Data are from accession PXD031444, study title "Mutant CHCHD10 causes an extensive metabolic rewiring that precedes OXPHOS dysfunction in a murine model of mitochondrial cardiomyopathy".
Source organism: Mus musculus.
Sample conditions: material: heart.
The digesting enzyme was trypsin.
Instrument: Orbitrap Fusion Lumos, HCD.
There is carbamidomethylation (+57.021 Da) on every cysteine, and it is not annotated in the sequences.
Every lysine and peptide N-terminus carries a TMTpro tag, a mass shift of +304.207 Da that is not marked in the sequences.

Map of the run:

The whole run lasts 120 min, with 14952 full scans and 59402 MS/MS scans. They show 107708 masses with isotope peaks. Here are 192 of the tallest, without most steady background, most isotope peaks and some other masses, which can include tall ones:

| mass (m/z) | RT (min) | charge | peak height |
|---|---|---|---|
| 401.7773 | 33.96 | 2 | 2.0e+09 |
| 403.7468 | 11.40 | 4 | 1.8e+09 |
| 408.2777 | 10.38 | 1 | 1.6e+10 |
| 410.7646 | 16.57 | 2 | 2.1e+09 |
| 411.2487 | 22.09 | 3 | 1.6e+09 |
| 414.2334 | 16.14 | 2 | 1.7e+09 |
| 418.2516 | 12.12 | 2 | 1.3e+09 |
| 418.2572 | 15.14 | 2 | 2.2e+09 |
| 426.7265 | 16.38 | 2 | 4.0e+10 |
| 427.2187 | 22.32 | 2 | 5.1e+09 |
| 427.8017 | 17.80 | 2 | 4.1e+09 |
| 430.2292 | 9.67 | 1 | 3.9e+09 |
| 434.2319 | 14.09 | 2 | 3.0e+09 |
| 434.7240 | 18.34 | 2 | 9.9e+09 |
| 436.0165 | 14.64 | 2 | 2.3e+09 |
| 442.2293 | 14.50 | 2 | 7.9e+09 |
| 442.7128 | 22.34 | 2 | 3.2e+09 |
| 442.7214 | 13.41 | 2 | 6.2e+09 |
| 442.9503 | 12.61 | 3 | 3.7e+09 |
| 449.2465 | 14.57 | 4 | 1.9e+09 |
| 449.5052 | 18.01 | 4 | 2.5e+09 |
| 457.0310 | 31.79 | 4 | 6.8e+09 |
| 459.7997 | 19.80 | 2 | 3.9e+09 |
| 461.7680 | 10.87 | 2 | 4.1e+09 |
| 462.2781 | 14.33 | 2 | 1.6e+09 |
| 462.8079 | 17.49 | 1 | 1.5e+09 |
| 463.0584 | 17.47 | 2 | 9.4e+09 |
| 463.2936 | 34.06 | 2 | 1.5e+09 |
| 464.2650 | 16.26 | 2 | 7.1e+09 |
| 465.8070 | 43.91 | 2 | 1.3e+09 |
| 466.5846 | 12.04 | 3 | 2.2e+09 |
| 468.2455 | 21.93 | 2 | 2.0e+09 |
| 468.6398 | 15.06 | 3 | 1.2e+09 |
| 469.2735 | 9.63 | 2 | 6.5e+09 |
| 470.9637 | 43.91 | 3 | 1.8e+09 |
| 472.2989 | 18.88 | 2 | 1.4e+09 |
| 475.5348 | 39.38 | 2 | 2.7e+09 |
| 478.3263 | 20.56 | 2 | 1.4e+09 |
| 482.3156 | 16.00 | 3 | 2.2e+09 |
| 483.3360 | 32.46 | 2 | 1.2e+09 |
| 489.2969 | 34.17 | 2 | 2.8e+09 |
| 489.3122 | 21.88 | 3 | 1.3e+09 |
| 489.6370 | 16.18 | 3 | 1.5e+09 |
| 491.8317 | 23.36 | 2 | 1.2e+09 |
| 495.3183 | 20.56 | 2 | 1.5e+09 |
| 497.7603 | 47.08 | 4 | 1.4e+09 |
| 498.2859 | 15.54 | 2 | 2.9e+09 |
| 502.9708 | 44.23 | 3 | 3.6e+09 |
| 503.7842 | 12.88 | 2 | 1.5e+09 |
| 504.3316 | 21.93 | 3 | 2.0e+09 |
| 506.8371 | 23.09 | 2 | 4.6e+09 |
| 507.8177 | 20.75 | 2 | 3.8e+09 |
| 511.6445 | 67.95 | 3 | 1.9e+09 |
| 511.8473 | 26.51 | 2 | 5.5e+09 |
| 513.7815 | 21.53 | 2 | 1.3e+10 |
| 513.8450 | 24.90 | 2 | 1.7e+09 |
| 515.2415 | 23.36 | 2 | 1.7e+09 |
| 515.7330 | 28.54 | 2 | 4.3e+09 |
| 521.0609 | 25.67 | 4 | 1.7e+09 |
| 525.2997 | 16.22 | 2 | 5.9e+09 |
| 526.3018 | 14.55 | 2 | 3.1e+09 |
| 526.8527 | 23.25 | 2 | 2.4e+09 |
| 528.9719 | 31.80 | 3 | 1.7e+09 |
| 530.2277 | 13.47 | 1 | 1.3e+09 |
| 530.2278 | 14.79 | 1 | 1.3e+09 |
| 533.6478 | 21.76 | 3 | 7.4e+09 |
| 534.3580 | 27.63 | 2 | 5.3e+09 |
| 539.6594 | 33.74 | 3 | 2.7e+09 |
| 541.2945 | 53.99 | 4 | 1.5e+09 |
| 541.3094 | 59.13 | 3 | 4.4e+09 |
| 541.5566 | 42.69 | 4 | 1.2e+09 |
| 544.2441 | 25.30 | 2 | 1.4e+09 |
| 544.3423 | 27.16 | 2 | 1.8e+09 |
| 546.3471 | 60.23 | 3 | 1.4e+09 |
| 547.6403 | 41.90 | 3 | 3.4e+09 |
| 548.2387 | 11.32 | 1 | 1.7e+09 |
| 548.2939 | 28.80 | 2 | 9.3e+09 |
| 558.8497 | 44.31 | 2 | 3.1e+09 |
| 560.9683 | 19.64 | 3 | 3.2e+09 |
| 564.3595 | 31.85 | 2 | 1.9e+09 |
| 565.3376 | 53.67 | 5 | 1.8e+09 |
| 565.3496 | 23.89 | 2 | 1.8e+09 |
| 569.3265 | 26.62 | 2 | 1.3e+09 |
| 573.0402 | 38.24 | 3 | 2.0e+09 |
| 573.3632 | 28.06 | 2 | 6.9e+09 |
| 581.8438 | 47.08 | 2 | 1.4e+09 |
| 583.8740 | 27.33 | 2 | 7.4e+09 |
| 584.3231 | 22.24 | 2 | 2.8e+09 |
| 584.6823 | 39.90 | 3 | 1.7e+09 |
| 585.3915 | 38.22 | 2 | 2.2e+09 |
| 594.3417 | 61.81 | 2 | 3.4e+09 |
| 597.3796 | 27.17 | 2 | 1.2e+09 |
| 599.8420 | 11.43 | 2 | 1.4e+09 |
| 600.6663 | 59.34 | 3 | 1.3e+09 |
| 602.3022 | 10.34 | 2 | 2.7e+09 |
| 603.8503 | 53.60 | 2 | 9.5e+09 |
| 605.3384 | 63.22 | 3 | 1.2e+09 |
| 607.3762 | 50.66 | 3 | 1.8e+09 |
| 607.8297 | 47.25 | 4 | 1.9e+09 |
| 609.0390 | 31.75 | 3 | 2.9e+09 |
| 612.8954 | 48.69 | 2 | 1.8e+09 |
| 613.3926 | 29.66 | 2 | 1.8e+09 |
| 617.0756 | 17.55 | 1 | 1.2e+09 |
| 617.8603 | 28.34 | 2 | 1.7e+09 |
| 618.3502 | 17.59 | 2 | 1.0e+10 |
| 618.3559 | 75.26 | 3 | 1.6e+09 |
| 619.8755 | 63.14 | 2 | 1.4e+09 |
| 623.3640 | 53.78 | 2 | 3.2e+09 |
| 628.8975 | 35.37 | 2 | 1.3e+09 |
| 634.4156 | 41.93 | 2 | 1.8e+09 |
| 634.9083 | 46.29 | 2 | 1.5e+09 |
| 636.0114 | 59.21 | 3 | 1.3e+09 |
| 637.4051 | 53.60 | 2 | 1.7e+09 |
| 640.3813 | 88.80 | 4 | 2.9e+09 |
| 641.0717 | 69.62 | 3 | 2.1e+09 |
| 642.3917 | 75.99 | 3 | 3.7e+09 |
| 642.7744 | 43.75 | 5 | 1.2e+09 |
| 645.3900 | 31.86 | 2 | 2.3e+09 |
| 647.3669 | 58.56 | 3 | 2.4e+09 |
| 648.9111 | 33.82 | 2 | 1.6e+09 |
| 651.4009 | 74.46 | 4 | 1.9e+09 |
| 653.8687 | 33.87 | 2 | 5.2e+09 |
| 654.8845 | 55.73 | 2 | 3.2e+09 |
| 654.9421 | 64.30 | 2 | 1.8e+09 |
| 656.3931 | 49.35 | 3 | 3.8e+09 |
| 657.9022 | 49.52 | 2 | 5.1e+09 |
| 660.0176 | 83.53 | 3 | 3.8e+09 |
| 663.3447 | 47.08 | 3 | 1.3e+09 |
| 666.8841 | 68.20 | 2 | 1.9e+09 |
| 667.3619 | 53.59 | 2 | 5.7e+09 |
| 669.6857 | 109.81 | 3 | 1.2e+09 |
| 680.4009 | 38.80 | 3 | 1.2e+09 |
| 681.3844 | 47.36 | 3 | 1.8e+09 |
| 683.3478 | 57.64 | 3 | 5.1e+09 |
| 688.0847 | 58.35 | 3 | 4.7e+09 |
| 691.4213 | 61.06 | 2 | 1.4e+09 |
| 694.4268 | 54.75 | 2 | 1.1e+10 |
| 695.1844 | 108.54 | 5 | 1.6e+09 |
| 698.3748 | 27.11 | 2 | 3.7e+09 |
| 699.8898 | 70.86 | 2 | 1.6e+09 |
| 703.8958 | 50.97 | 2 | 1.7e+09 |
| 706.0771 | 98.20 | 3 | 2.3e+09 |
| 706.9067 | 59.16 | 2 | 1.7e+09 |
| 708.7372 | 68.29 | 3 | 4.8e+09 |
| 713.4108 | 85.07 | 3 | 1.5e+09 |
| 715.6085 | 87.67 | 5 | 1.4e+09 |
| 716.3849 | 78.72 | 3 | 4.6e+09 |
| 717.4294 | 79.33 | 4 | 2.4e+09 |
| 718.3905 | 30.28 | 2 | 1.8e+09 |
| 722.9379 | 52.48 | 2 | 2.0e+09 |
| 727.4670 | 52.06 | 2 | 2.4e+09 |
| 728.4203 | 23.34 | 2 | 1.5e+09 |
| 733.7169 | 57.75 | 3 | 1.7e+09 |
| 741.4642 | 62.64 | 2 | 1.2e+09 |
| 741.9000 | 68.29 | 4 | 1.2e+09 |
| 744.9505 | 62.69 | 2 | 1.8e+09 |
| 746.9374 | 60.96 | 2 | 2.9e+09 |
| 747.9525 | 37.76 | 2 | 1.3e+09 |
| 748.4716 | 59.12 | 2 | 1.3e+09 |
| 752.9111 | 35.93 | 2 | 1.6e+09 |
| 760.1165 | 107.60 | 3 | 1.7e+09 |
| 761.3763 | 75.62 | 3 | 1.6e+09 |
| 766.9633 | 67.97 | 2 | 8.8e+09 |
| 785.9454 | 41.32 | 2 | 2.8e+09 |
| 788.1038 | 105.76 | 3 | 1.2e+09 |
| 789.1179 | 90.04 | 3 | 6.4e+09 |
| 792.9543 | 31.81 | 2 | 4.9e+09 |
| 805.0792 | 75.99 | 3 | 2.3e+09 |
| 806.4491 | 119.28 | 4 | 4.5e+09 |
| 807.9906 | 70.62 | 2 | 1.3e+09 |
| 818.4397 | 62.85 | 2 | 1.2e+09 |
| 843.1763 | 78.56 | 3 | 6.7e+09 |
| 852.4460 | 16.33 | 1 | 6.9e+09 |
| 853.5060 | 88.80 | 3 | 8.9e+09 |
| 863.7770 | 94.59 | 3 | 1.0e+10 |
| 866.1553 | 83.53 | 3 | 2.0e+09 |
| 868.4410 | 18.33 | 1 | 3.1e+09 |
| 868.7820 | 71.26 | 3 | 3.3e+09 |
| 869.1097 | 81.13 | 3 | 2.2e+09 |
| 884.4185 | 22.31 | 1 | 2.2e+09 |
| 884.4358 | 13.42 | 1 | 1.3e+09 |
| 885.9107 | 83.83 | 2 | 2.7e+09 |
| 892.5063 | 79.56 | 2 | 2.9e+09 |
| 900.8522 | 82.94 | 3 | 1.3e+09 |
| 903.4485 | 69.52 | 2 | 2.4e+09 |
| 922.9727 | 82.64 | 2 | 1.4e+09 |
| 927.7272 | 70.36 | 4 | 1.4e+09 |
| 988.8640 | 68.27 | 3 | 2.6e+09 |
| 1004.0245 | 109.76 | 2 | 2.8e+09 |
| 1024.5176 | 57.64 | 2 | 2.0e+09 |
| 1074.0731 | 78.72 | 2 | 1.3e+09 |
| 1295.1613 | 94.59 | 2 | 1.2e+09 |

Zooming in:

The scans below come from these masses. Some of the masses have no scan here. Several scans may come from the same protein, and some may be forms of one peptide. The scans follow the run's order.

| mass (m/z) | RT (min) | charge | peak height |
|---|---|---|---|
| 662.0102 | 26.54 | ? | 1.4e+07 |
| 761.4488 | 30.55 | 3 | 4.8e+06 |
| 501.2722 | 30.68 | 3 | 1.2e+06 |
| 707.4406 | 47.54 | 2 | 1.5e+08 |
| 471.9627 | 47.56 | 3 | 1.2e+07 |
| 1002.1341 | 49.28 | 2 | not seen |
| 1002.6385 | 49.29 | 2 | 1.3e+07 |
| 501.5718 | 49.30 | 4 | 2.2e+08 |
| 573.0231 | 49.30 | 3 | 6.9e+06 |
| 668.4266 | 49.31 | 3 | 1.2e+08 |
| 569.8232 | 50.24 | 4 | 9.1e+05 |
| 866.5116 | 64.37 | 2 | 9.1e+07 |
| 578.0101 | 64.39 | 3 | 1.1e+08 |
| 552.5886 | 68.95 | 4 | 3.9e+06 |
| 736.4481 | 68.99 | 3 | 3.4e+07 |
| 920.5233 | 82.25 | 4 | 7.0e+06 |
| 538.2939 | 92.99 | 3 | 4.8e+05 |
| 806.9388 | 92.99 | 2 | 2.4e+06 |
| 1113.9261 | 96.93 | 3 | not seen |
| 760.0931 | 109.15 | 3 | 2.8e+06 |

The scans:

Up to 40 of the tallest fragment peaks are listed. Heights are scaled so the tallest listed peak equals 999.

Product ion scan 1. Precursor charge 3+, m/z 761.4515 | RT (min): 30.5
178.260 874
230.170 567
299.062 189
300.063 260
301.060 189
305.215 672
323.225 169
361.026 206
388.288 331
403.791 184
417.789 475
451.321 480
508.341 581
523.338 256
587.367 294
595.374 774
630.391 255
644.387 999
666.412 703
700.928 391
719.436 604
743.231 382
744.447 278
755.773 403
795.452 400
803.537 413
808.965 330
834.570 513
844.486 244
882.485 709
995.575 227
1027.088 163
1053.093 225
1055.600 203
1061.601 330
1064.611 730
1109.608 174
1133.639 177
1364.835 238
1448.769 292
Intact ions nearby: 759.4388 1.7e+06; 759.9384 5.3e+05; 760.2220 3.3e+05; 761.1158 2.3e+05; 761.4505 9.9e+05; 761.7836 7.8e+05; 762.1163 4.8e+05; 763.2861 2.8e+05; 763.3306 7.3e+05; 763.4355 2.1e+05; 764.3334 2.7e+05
Hits:
- PKPNQNLSEASGK (99%)
Source protein: Synaptopodin (Synpo, Q8CC35)
Assigned peaks:
  305.215 whole tag
  417.789 b2(2+)
  451.321 y1
  508.341 y2
  523.338 b4(2+)
  587.367 b5(2+)
  595.374 y3
  644.387 b6(2+)
  666.412 y4
  700.928 b7(2+)
  744.447 b8(2+)
  755.773 parent-NH3(3+)
  795.452 y5
  808.965 b9(2+)
  834.570 b2
  844.486 b10(2+)
  882.485 y6
  995.575 y7
  1109.608 y8
  1448.769 y11

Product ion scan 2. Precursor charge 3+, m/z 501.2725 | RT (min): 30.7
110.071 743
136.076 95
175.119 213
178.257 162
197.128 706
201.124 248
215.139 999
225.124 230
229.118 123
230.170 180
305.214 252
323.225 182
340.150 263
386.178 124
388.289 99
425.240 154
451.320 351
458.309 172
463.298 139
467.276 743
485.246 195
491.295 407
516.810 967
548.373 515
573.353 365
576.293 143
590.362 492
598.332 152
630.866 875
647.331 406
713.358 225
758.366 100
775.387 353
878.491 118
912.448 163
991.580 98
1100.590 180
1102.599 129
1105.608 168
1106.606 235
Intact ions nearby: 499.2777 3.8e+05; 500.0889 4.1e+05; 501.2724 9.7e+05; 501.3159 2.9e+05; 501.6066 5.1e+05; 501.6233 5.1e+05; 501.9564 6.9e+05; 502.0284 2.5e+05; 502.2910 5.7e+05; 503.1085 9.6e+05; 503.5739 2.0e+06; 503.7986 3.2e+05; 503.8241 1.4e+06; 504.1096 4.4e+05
Hits:
- WVHQACLQR (99%)
Source protein: E3 ubiquitin-protein ligase MARCHF5 (Marchf5, Q3KNM2)
Assigned peaks:
  110.071 Imm-H
  175.119 y1
  305.214 whole tag
  463.298 a1
  491.295 b1
  576.293 y4
  590.362 b2
  647.331 y5
  758.366 y6-NH3
  775.387 y6
  912.448 y7

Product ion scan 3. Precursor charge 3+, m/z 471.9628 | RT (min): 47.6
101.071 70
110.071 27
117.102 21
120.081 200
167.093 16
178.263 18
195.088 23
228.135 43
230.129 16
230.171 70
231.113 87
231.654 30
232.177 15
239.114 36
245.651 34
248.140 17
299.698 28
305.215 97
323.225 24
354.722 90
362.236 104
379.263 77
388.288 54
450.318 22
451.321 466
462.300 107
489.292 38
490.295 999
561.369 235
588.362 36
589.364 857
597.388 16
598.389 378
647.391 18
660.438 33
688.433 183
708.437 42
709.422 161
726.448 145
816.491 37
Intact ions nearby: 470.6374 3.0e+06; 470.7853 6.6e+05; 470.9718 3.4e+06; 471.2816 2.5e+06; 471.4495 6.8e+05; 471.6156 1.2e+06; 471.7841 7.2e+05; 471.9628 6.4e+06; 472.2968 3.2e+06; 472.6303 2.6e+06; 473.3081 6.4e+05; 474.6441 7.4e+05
Hits:
- GQVVQFK (99%)
Source protein: Lipoamide acyltransferase component of branched-chain alpha-keto acid dehydrogenase complex, mitochondrial (Dbt, P53395)
Assigned peaks:
  101.071 Imm-Q
  120.081 Imm-F
  228.135 internal QV
  299.698 y2(2+)
  305.215 whole tag
  362.236 b1
  451.321 y1
  462.300 a2
  490.295 b2
  561.369 a3
  589.364 b3
  598.389 y2
  660.438 a4
  688.433 b4
  708.437 y3-H2O
  709.422 y3-NH3
  726.448 y3
  816.491 b5

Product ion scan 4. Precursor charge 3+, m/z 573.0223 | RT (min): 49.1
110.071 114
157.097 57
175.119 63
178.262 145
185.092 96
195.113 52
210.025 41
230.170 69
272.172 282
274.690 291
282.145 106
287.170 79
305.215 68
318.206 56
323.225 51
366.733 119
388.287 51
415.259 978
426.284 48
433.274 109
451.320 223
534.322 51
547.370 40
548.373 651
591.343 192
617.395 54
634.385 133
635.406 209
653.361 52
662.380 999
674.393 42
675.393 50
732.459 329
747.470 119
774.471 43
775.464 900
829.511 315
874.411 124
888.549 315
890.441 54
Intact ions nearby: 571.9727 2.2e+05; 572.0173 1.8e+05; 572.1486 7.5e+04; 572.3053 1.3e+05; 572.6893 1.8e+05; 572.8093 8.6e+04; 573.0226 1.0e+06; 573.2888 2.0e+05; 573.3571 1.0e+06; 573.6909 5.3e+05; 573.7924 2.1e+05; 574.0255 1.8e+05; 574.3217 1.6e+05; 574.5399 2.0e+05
Hits:
- QTGAILPPSPK (99%)
Source protein: Lipoamide acyltransferase component of branched-chain alpha-keto acid dehydrogenase complex, mitochondrial (Dbt, P53395)
Assigned peaks:
  157.097 internal PS-CO
  185.092 internal PS
  195.113 internal PP
  274.690 y2(2+)
  282.145 internal PPS
  305.215 whole tag
  318.206 y3(2+)
  366.733 y4(2+)
  415.259 y5(2+)
  433.274 b1
  451.320 y1
  534.322 b2
  548.373 y2
  591.343 b3
  617.395 y3-H2O
  634.385 y10-NH3(2+)
  635.406 y3
  662.380 b4
  732.459 y4
  747.470 a5
  775.464 b5
  829.511 y5
  888.549 b6

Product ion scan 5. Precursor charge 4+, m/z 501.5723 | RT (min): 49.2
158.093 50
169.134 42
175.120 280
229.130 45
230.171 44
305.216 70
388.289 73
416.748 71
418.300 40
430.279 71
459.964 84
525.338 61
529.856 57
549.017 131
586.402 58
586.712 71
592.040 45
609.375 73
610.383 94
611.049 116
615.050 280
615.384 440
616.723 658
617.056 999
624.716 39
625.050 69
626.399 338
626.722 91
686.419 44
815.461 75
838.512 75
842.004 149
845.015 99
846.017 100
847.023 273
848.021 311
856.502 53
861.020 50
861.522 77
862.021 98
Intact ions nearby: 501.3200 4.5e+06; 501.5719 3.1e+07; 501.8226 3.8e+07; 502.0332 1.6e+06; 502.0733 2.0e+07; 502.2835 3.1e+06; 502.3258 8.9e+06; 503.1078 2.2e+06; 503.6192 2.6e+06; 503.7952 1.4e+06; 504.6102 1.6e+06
Hits:
- LREELKPVALAR (99%)
Source protein: Lipoamide acyltransferase component of branched-chain alpha-keto acid dehydrogenase complex, mitochondrial (Dbt, P53395)
Assigned peaks:
  158.093 y1-NH3
  175.120 y1
  229.130 y2-NH3
  305.216 whole tag
  416.748 b4(2+)
  418.300 b1
  430.279 y4
  459.964 b6(3+)
  525.338 b8(3+)
  529.856 y7(2+)
  549.017 b9(3+)
  586.402 y8(2+)
  586.712 b10(3+)
  609.375 y6-NH3
  626.399 y6
  686.419 b3-NH3
  815.461 b4-NH3

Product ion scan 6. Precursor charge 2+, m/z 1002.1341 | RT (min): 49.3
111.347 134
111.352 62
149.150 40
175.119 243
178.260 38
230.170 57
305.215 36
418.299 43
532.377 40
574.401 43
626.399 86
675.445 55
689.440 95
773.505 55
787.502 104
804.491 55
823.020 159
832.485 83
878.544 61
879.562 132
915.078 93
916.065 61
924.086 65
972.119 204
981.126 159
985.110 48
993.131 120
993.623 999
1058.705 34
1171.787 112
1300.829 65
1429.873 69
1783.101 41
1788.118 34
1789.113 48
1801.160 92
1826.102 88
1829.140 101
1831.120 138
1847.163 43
Same neutral mass as scan 5, in a different charge state and at about the same time. Shared peaks include scan 5's b1, y1 and y6.
Hits:
- LREELKPVALAR (99%)
Source protein: Lipoamide acyltransferase component of branched-chain alpha-keto acid dehydrogenase complex, mitochondrial (Dbt, P53395)
Assigned peaks:
  175.119 y1
  305.215 whole tag
  418.299 b1
  574.401 b2
  626.399 y6
  675.445 a3
  689.440 b6(2+)
  787.502 b8(2+)
  804.491 a4
  823.020 b9(2+)
  832.485 b4
  879.562 b10(2+)
  915.078 b11(2+)
  993.131 parent-H2O(2+)
  993.623 parent-NH3(2+)
  1058.705 y7
  1171.787 y8
  1300.829 y9
  1429.873 y10
  1801.160 a11
  1829.140 b11

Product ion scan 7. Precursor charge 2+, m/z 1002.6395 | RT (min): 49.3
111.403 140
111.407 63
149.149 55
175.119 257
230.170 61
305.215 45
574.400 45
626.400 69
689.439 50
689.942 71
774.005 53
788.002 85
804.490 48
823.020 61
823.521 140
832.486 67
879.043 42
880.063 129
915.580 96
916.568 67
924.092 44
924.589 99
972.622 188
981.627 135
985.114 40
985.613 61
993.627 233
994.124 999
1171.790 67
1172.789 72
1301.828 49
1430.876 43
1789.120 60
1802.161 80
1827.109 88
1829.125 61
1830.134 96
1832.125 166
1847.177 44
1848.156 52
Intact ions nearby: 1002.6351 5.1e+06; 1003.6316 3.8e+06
Hits:
- LREELKPVALAR selected as M+1 (80%)
Source protein: Lipoamide acyltransferase component of branched-chain alpha-keto acid dehydrogenase complex, mitochondrial (Dbt, P53395), if the peptide is right
Assigned peaks:
  175.119 y1
  305.215 whole tag
  574.400 b2
  626.400 y6
  689.439 b6(2+)
  689.942 b6(2+) iso1
  804.490 a4
  823.020 b9(2+)
  823.521 b9(2+) iso1
  832.486 b4
  993.627 parent-NH3(2+)
  994.124 parent-NH3(2+) iso1
  1171.790 y8
  1172.789 y8 iso1

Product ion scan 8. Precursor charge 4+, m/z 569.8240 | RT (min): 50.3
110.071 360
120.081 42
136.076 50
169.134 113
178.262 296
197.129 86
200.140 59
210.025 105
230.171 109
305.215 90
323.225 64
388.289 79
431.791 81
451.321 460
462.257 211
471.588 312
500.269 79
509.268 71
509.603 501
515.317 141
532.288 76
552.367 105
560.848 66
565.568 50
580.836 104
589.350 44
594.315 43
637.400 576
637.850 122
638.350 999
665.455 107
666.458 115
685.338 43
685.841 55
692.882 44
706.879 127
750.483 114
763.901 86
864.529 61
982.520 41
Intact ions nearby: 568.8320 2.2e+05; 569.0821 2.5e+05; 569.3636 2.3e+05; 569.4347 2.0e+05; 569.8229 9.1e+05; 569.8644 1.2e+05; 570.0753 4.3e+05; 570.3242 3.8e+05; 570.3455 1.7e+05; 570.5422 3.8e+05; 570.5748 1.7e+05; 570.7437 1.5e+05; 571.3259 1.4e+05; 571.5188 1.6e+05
Hits:
- KYEMDHNIWK (99%)
Source protein: Nuclear pore complex protein Nup107 (Nup107, Q8BH74)
Assigned peaks:
  110.071 Imm-H
  136.076 Imm-Y
  305.215 whole tag
  451.321 y1
  471.588 b6(3+)
  509.603 b7(3+)
  515.317 b3(2+)
  565.568 parent-NH3(4+)
  580.836 b4(2+)
  637.400 y2
  638.350 b5(2+)
  706.879 b6(2+)
  750.483 y3
  763.901 b7(2+)
  864.529 y4

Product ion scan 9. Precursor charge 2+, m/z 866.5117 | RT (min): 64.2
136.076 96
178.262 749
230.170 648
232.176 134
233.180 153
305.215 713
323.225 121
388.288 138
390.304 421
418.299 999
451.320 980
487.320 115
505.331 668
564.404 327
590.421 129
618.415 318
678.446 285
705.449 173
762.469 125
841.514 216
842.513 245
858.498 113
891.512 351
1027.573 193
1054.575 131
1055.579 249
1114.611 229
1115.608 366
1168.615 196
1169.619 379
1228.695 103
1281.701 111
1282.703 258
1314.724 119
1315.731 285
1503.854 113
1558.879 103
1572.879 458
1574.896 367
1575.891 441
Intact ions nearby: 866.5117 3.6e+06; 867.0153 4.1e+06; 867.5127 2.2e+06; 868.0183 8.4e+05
Hits:
- LSISGEYNLK (99%)
Source protein: Alpha-1-antitrypsin 1-1 (Serpina1a, P07758) (or a close relative)
Assigned peaks:
  136.076 Imm-Y
  305.215 whole tag
  390.304 a1
  418.299 b1
  451.320 y1
  487.320 b2-H2O
  505.331 b2
  564.404 y2
  590.421 a3
  618.415 b3
  678.446 y3
  705.449 b4
  762.469 b5
  841.514 y4
  891.512 b6
  1027.573 y6
  1054.575 b7
  1114.611 y7
  1168.615 b8
  1281.701 b9
  1314.724 y9

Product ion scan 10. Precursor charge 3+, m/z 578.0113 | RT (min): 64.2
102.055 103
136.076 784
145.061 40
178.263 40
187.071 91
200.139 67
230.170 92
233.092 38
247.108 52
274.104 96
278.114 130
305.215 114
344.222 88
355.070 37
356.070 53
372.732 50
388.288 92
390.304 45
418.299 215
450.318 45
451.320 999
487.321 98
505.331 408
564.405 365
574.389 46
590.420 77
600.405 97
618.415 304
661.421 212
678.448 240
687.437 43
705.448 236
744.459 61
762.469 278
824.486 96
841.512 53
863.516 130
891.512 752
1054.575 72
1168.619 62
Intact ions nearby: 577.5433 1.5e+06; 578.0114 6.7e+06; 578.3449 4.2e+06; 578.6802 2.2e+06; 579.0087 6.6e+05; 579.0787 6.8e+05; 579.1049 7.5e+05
The same neutral mass as scan 9, at another charge and at about the same time. The peaks in common include that scan's b5, b6, b7, b8, y1, y2, y3 and y4.
Hits:
- LSISGEYNLK (99%)
Source protein: Alpha-1-antitrypsin 1-1 (Serpina1a, P07758) (or a close relative)
Assigned peaks:
  102.055 Imm-E
  136.076 Imm-Y
  145.061 internal SG
  187.071 internal GE
  274.104 internal SGE
  278.114 internal YN
  305.215 whole tag
  390.304 a1
  418.299 b1
  451.320 y1
  487.321 b2-H2O
  505.331 b2
  564.405 y2
  590.420 a3
  600.405 b3-H2O
  618.415 b3
  661.421 y3-NH3
  678.448 y3
  687.437 b4-H2O
  705.448 b4
  744.459 b5-H2O
  762.469 b5
  824.486 y4-NH3
  841.512 y4
  863.516 a6
  891.512 b6
  1054.575 b7
  1168.619 b8

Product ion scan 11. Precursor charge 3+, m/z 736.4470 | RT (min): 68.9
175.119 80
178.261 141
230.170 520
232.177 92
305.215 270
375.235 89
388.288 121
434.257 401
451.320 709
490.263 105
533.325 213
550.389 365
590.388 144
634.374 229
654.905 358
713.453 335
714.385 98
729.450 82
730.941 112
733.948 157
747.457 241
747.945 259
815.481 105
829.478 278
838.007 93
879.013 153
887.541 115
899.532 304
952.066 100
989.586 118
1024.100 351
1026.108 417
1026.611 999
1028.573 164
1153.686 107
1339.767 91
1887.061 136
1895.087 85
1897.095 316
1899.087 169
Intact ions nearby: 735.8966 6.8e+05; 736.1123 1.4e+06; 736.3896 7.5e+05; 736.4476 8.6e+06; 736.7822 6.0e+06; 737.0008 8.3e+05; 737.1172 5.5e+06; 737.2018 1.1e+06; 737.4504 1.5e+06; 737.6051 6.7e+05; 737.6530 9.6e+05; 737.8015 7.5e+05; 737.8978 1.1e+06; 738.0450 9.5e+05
Hits:
- EVTIKEWYVK (99%)
Source protein: Lipoamide acyltransferase component of branched-chain alpha-keto acid dehydrogenase complex, mitochondrial (Dbt, P53395)
Assigned peaks:
  305.215 whole tag
  434.257 b1
  451.320 y1
  533.325 b2
  550.389 y2
  590.388 b5(2+)
  634.374 b3
  654.905 b6(2+)
  713.453 y3
  729.450 b4-H2O
  730.941 y6(2+)
  747.457 b4
  747.945 b7(2+)
  829.478 b8(2+)
  838.007 y8(2+)
  879.013 b9(2+)
  887.541 y9(2+)
  899.532 y4
  1028.573 y5

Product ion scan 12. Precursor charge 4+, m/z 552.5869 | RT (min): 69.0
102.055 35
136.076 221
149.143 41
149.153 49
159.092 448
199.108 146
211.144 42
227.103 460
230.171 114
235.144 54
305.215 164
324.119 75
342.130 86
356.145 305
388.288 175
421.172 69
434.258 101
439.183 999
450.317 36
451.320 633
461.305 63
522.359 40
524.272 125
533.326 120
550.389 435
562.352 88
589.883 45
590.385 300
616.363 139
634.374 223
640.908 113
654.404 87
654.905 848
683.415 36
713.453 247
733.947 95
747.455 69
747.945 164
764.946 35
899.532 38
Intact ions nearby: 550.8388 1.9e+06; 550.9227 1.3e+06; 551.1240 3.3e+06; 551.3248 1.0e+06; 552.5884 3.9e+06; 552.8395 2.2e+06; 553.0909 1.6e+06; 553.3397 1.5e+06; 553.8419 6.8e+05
The same neutral mass as scan 11, in a different charge state and at about the same time. The peaks in common include scan 11's b4, b5(2+), b6(2+), b7(2+), y1, y2, y3 and y4.
Hits:
- EVTIKEWYVK (99%)
Source protein: Lipoamide acyltransferase component of branched-chain alpha-keto acid dehydrogenase complex, mitochondrial (Dbt, P53395)
Assigned peaks:
  102.055 Imm-E
  136.076 Imm-Y
  159.092 Imm-W
  305.215 whole tag
  434.258 b1
  451.320 y1
  533.326 b2
  550.389 y2
  562.352 internal KE
  590.385 b5(2+)
  616.363 b3-H2O
  634.374 b3
  654.905 b6(2+)
  713.453 y3
  747.455 b4
  747.945 b7(2+)
  899.532 y4

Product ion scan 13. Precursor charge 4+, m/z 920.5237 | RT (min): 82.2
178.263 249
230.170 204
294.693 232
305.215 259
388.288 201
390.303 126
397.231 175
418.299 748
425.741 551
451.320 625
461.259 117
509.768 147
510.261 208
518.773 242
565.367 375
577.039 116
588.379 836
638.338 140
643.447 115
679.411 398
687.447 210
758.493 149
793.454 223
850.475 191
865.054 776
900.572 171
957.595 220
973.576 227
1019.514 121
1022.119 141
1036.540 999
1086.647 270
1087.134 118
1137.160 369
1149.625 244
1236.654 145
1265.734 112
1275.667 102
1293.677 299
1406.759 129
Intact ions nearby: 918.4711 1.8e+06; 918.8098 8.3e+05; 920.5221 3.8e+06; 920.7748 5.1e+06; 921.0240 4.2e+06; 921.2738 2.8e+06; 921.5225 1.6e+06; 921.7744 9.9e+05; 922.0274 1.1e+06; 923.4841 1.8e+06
Hits:
- IFNNGADLSGITEENAPLKLSQAVHK (99%)
Source protein: Alpha-1-antitrypsin 1-1 (Serpina1a, P07758) (or a close relative)
Assigned peaks:
  294.693 y2(2+)
  305.215 whole tag
  390.303 a1
  418.299 b1
  451.320 y1
  565.367 b2
  577.039 y10(3+)
  588.379 y2
  643.447 internal PLK
  679.411 b3
  687.447 y3
  793.454 b4
  850.475 b5
  865.054 y10(2+)
  900.572 y11(2+)
  957.595 y12(2+)
  973.576 y6
  1019.514 b7-NH3
  1022.119 y13(2+)
  1036.540 b7
  1137.160 y15(2+)
  1149.625 b8
  1236.654 b9
  1265.734 y18(2+)
  1275.667 b10-H2O
  1293.677 b10
  1406.759 b11

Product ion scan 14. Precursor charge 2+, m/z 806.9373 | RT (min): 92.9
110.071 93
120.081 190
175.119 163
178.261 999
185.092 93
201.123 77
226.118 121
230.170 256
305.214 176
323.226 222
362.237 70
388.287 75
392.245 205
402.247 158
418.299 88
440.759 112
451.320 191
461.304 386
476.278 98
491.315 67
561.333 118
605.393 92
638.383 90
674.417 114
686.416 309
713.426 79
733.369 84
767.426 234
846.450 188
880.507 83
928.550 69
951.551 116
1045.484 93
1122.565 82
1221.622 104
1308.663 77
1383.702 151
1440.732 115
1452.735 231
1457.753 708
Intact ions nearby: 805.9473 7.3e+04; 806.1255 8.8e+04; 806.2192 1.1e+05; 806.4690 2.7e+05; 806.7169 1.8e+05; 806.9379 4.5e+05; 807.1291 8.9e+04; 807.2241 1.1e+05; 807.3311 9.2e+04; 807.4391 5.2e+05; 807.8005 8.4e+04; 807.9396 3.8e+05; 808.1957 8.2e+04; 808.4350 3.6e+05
Hits:
- SVFEIAMELNR (99%)
Source protein: Lipoamide acyltransferase component of branched-chain alpha-keto acid dehydrogenase complex, mitochondrial (Dbt, P53395)
Assigned peaks:
  120.081 Imm-F
  175.119 y1
  305.214 whole tag
  392.245 b1
  402.247 y3
  491.315 b2
  638.383 b3
  733.369 y6
  767.426 b4
  846.450 y7
  880.507 b5
  951.551 b6
  1122.565 y9
  1221.622 y10

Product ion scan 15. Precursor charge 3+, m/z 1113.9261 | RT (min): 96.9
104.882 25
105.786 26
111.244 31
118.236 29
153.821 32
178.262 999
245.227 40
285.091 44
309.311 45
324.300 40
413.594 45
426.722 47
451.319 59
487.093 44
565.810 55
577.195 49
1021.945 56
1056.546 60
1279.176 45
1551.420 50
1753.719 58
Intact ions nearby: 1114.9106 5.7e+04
Hits: unassigned

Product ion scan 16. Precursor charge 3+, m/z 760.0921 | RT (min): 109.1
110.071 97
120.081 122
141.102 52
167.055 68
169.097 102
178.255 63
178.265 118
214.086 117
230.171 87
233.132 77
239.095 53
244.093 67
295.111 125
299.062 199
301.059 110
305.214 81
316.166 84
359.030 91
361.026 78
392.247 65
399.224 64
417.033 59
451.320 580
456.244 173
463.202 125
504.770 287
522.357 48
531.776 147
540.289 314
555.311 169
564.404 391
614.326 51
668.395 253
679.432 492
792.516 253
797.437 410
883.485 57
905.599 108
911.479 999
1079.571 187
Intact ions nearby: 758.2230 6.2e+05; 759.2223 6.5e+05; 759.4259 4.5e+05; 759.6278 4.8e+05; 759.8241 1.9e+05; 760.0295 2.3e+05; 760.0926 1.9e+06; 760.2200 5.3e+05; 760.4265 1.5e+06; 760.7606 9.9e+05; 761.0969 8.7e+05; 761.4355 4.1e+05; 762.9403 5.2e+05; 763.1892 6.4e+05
Hits:
- SYLENPAFM[Oxidation]LLDLK (99%)
Source protein: Lipoamide acyltransferase component of branched-chain alpha-keto acid dehydrogenase complex, mitochondrial (Dbt, P53395)
Assigned peaks:
  120.081 Imm-F
  141.102 internal PA-CO
  169.097 internal PA
  244.093 internal EN
  295.111 internal FM[Oxidation]
  305.214 whole tag
  316.166 internal PAF
  392.247 b1
  451.320 y1
  463.202 internal PAFM[Oxidation]
  555.311 b2
  564.404 y2
  668.395 b3
  679.432 y3
  792.516 y4
  797.437 b4
  883.485 a5
  905.599 y5
  911.479 b5
  1079.571 b7

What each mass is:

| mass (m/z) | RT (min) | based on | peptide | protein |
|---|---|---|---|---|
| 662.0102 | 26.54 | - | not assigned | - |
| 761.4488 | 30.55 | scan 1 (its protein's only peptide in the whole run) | PKPNQNLSEASGK | Synpo (rests on one peptide) |
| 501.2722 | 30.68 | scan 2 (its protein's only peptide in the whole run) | WVHQACLQR | Marchf5 (rests on one peptide) |
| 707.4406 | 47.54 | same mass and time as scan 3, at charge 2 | GQVVQFK | Dbt |
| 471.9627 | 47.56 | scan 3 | GQVVQFK | Dbt |
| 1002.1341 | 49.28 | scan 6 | LREELKPVALAR | Dbt |
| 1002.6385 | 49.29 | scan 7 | LREELKPVALAR selected as M+1 (uncertain) | Dbt, if the peptide is right |
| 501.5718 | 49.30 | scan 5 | LREELKPVALAR | Dbt |
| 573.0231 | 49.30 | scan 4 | QTGAILPPSPK | Dbt |
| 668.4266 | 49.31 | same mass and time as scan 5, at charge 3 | LREELKPVALAR | Dbt |
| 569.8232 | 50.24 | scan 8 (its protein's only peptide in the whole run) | KYEMDHNIWK | Nup107 (rests on one peptide) |
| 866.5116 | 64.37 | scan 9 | LSISGEYNLK | Serpina1a (or a close relative) |
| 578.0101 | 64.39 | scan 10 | LSISGEYNLK | Serpina1a (or a close relative) |
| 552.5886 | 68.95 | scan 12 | EVTIKEWYVK | Dbt |
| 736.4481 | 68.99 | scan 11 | EVTIKEWYVK | Dbt |
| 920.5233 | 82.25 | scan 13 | IFNNGADLSGITEENAPLKLSQAVHK | Serpina1a (or a close relative) |
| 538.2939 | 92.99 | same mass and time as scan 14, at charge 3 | SVFEIAMELNR | Dbt |
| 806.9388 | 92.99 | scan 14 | SVFEIAMELNR | Dbt |
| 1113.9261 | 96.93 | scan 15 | not assigned | - |
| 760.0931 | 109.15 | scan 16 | SYLENPAFM[Oxidation]LLDLK | Dbt |

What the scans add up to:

- Scans 3, 4, 5, 6, 11, 12, 14 and 16: 6 peptides of Lipoamide acyltransferase component of branched-chain alpha-keto acid dehydrogenase complex, mitochondrial (Dbt, P53395). These scans cover residues 62-68, 78-87, 212-222, 290-301, 366-376 and 469-482 of its 482 residues. Scan 7 may belong here too.
- Scans 9, 10 and 13: 2 peptides of Alpha-1-antitrypsin 1-1 (Serpina1a, P07758). These scans cover residues 309-318 and 329-354 of its 413 residues. Each could also come from a close relative.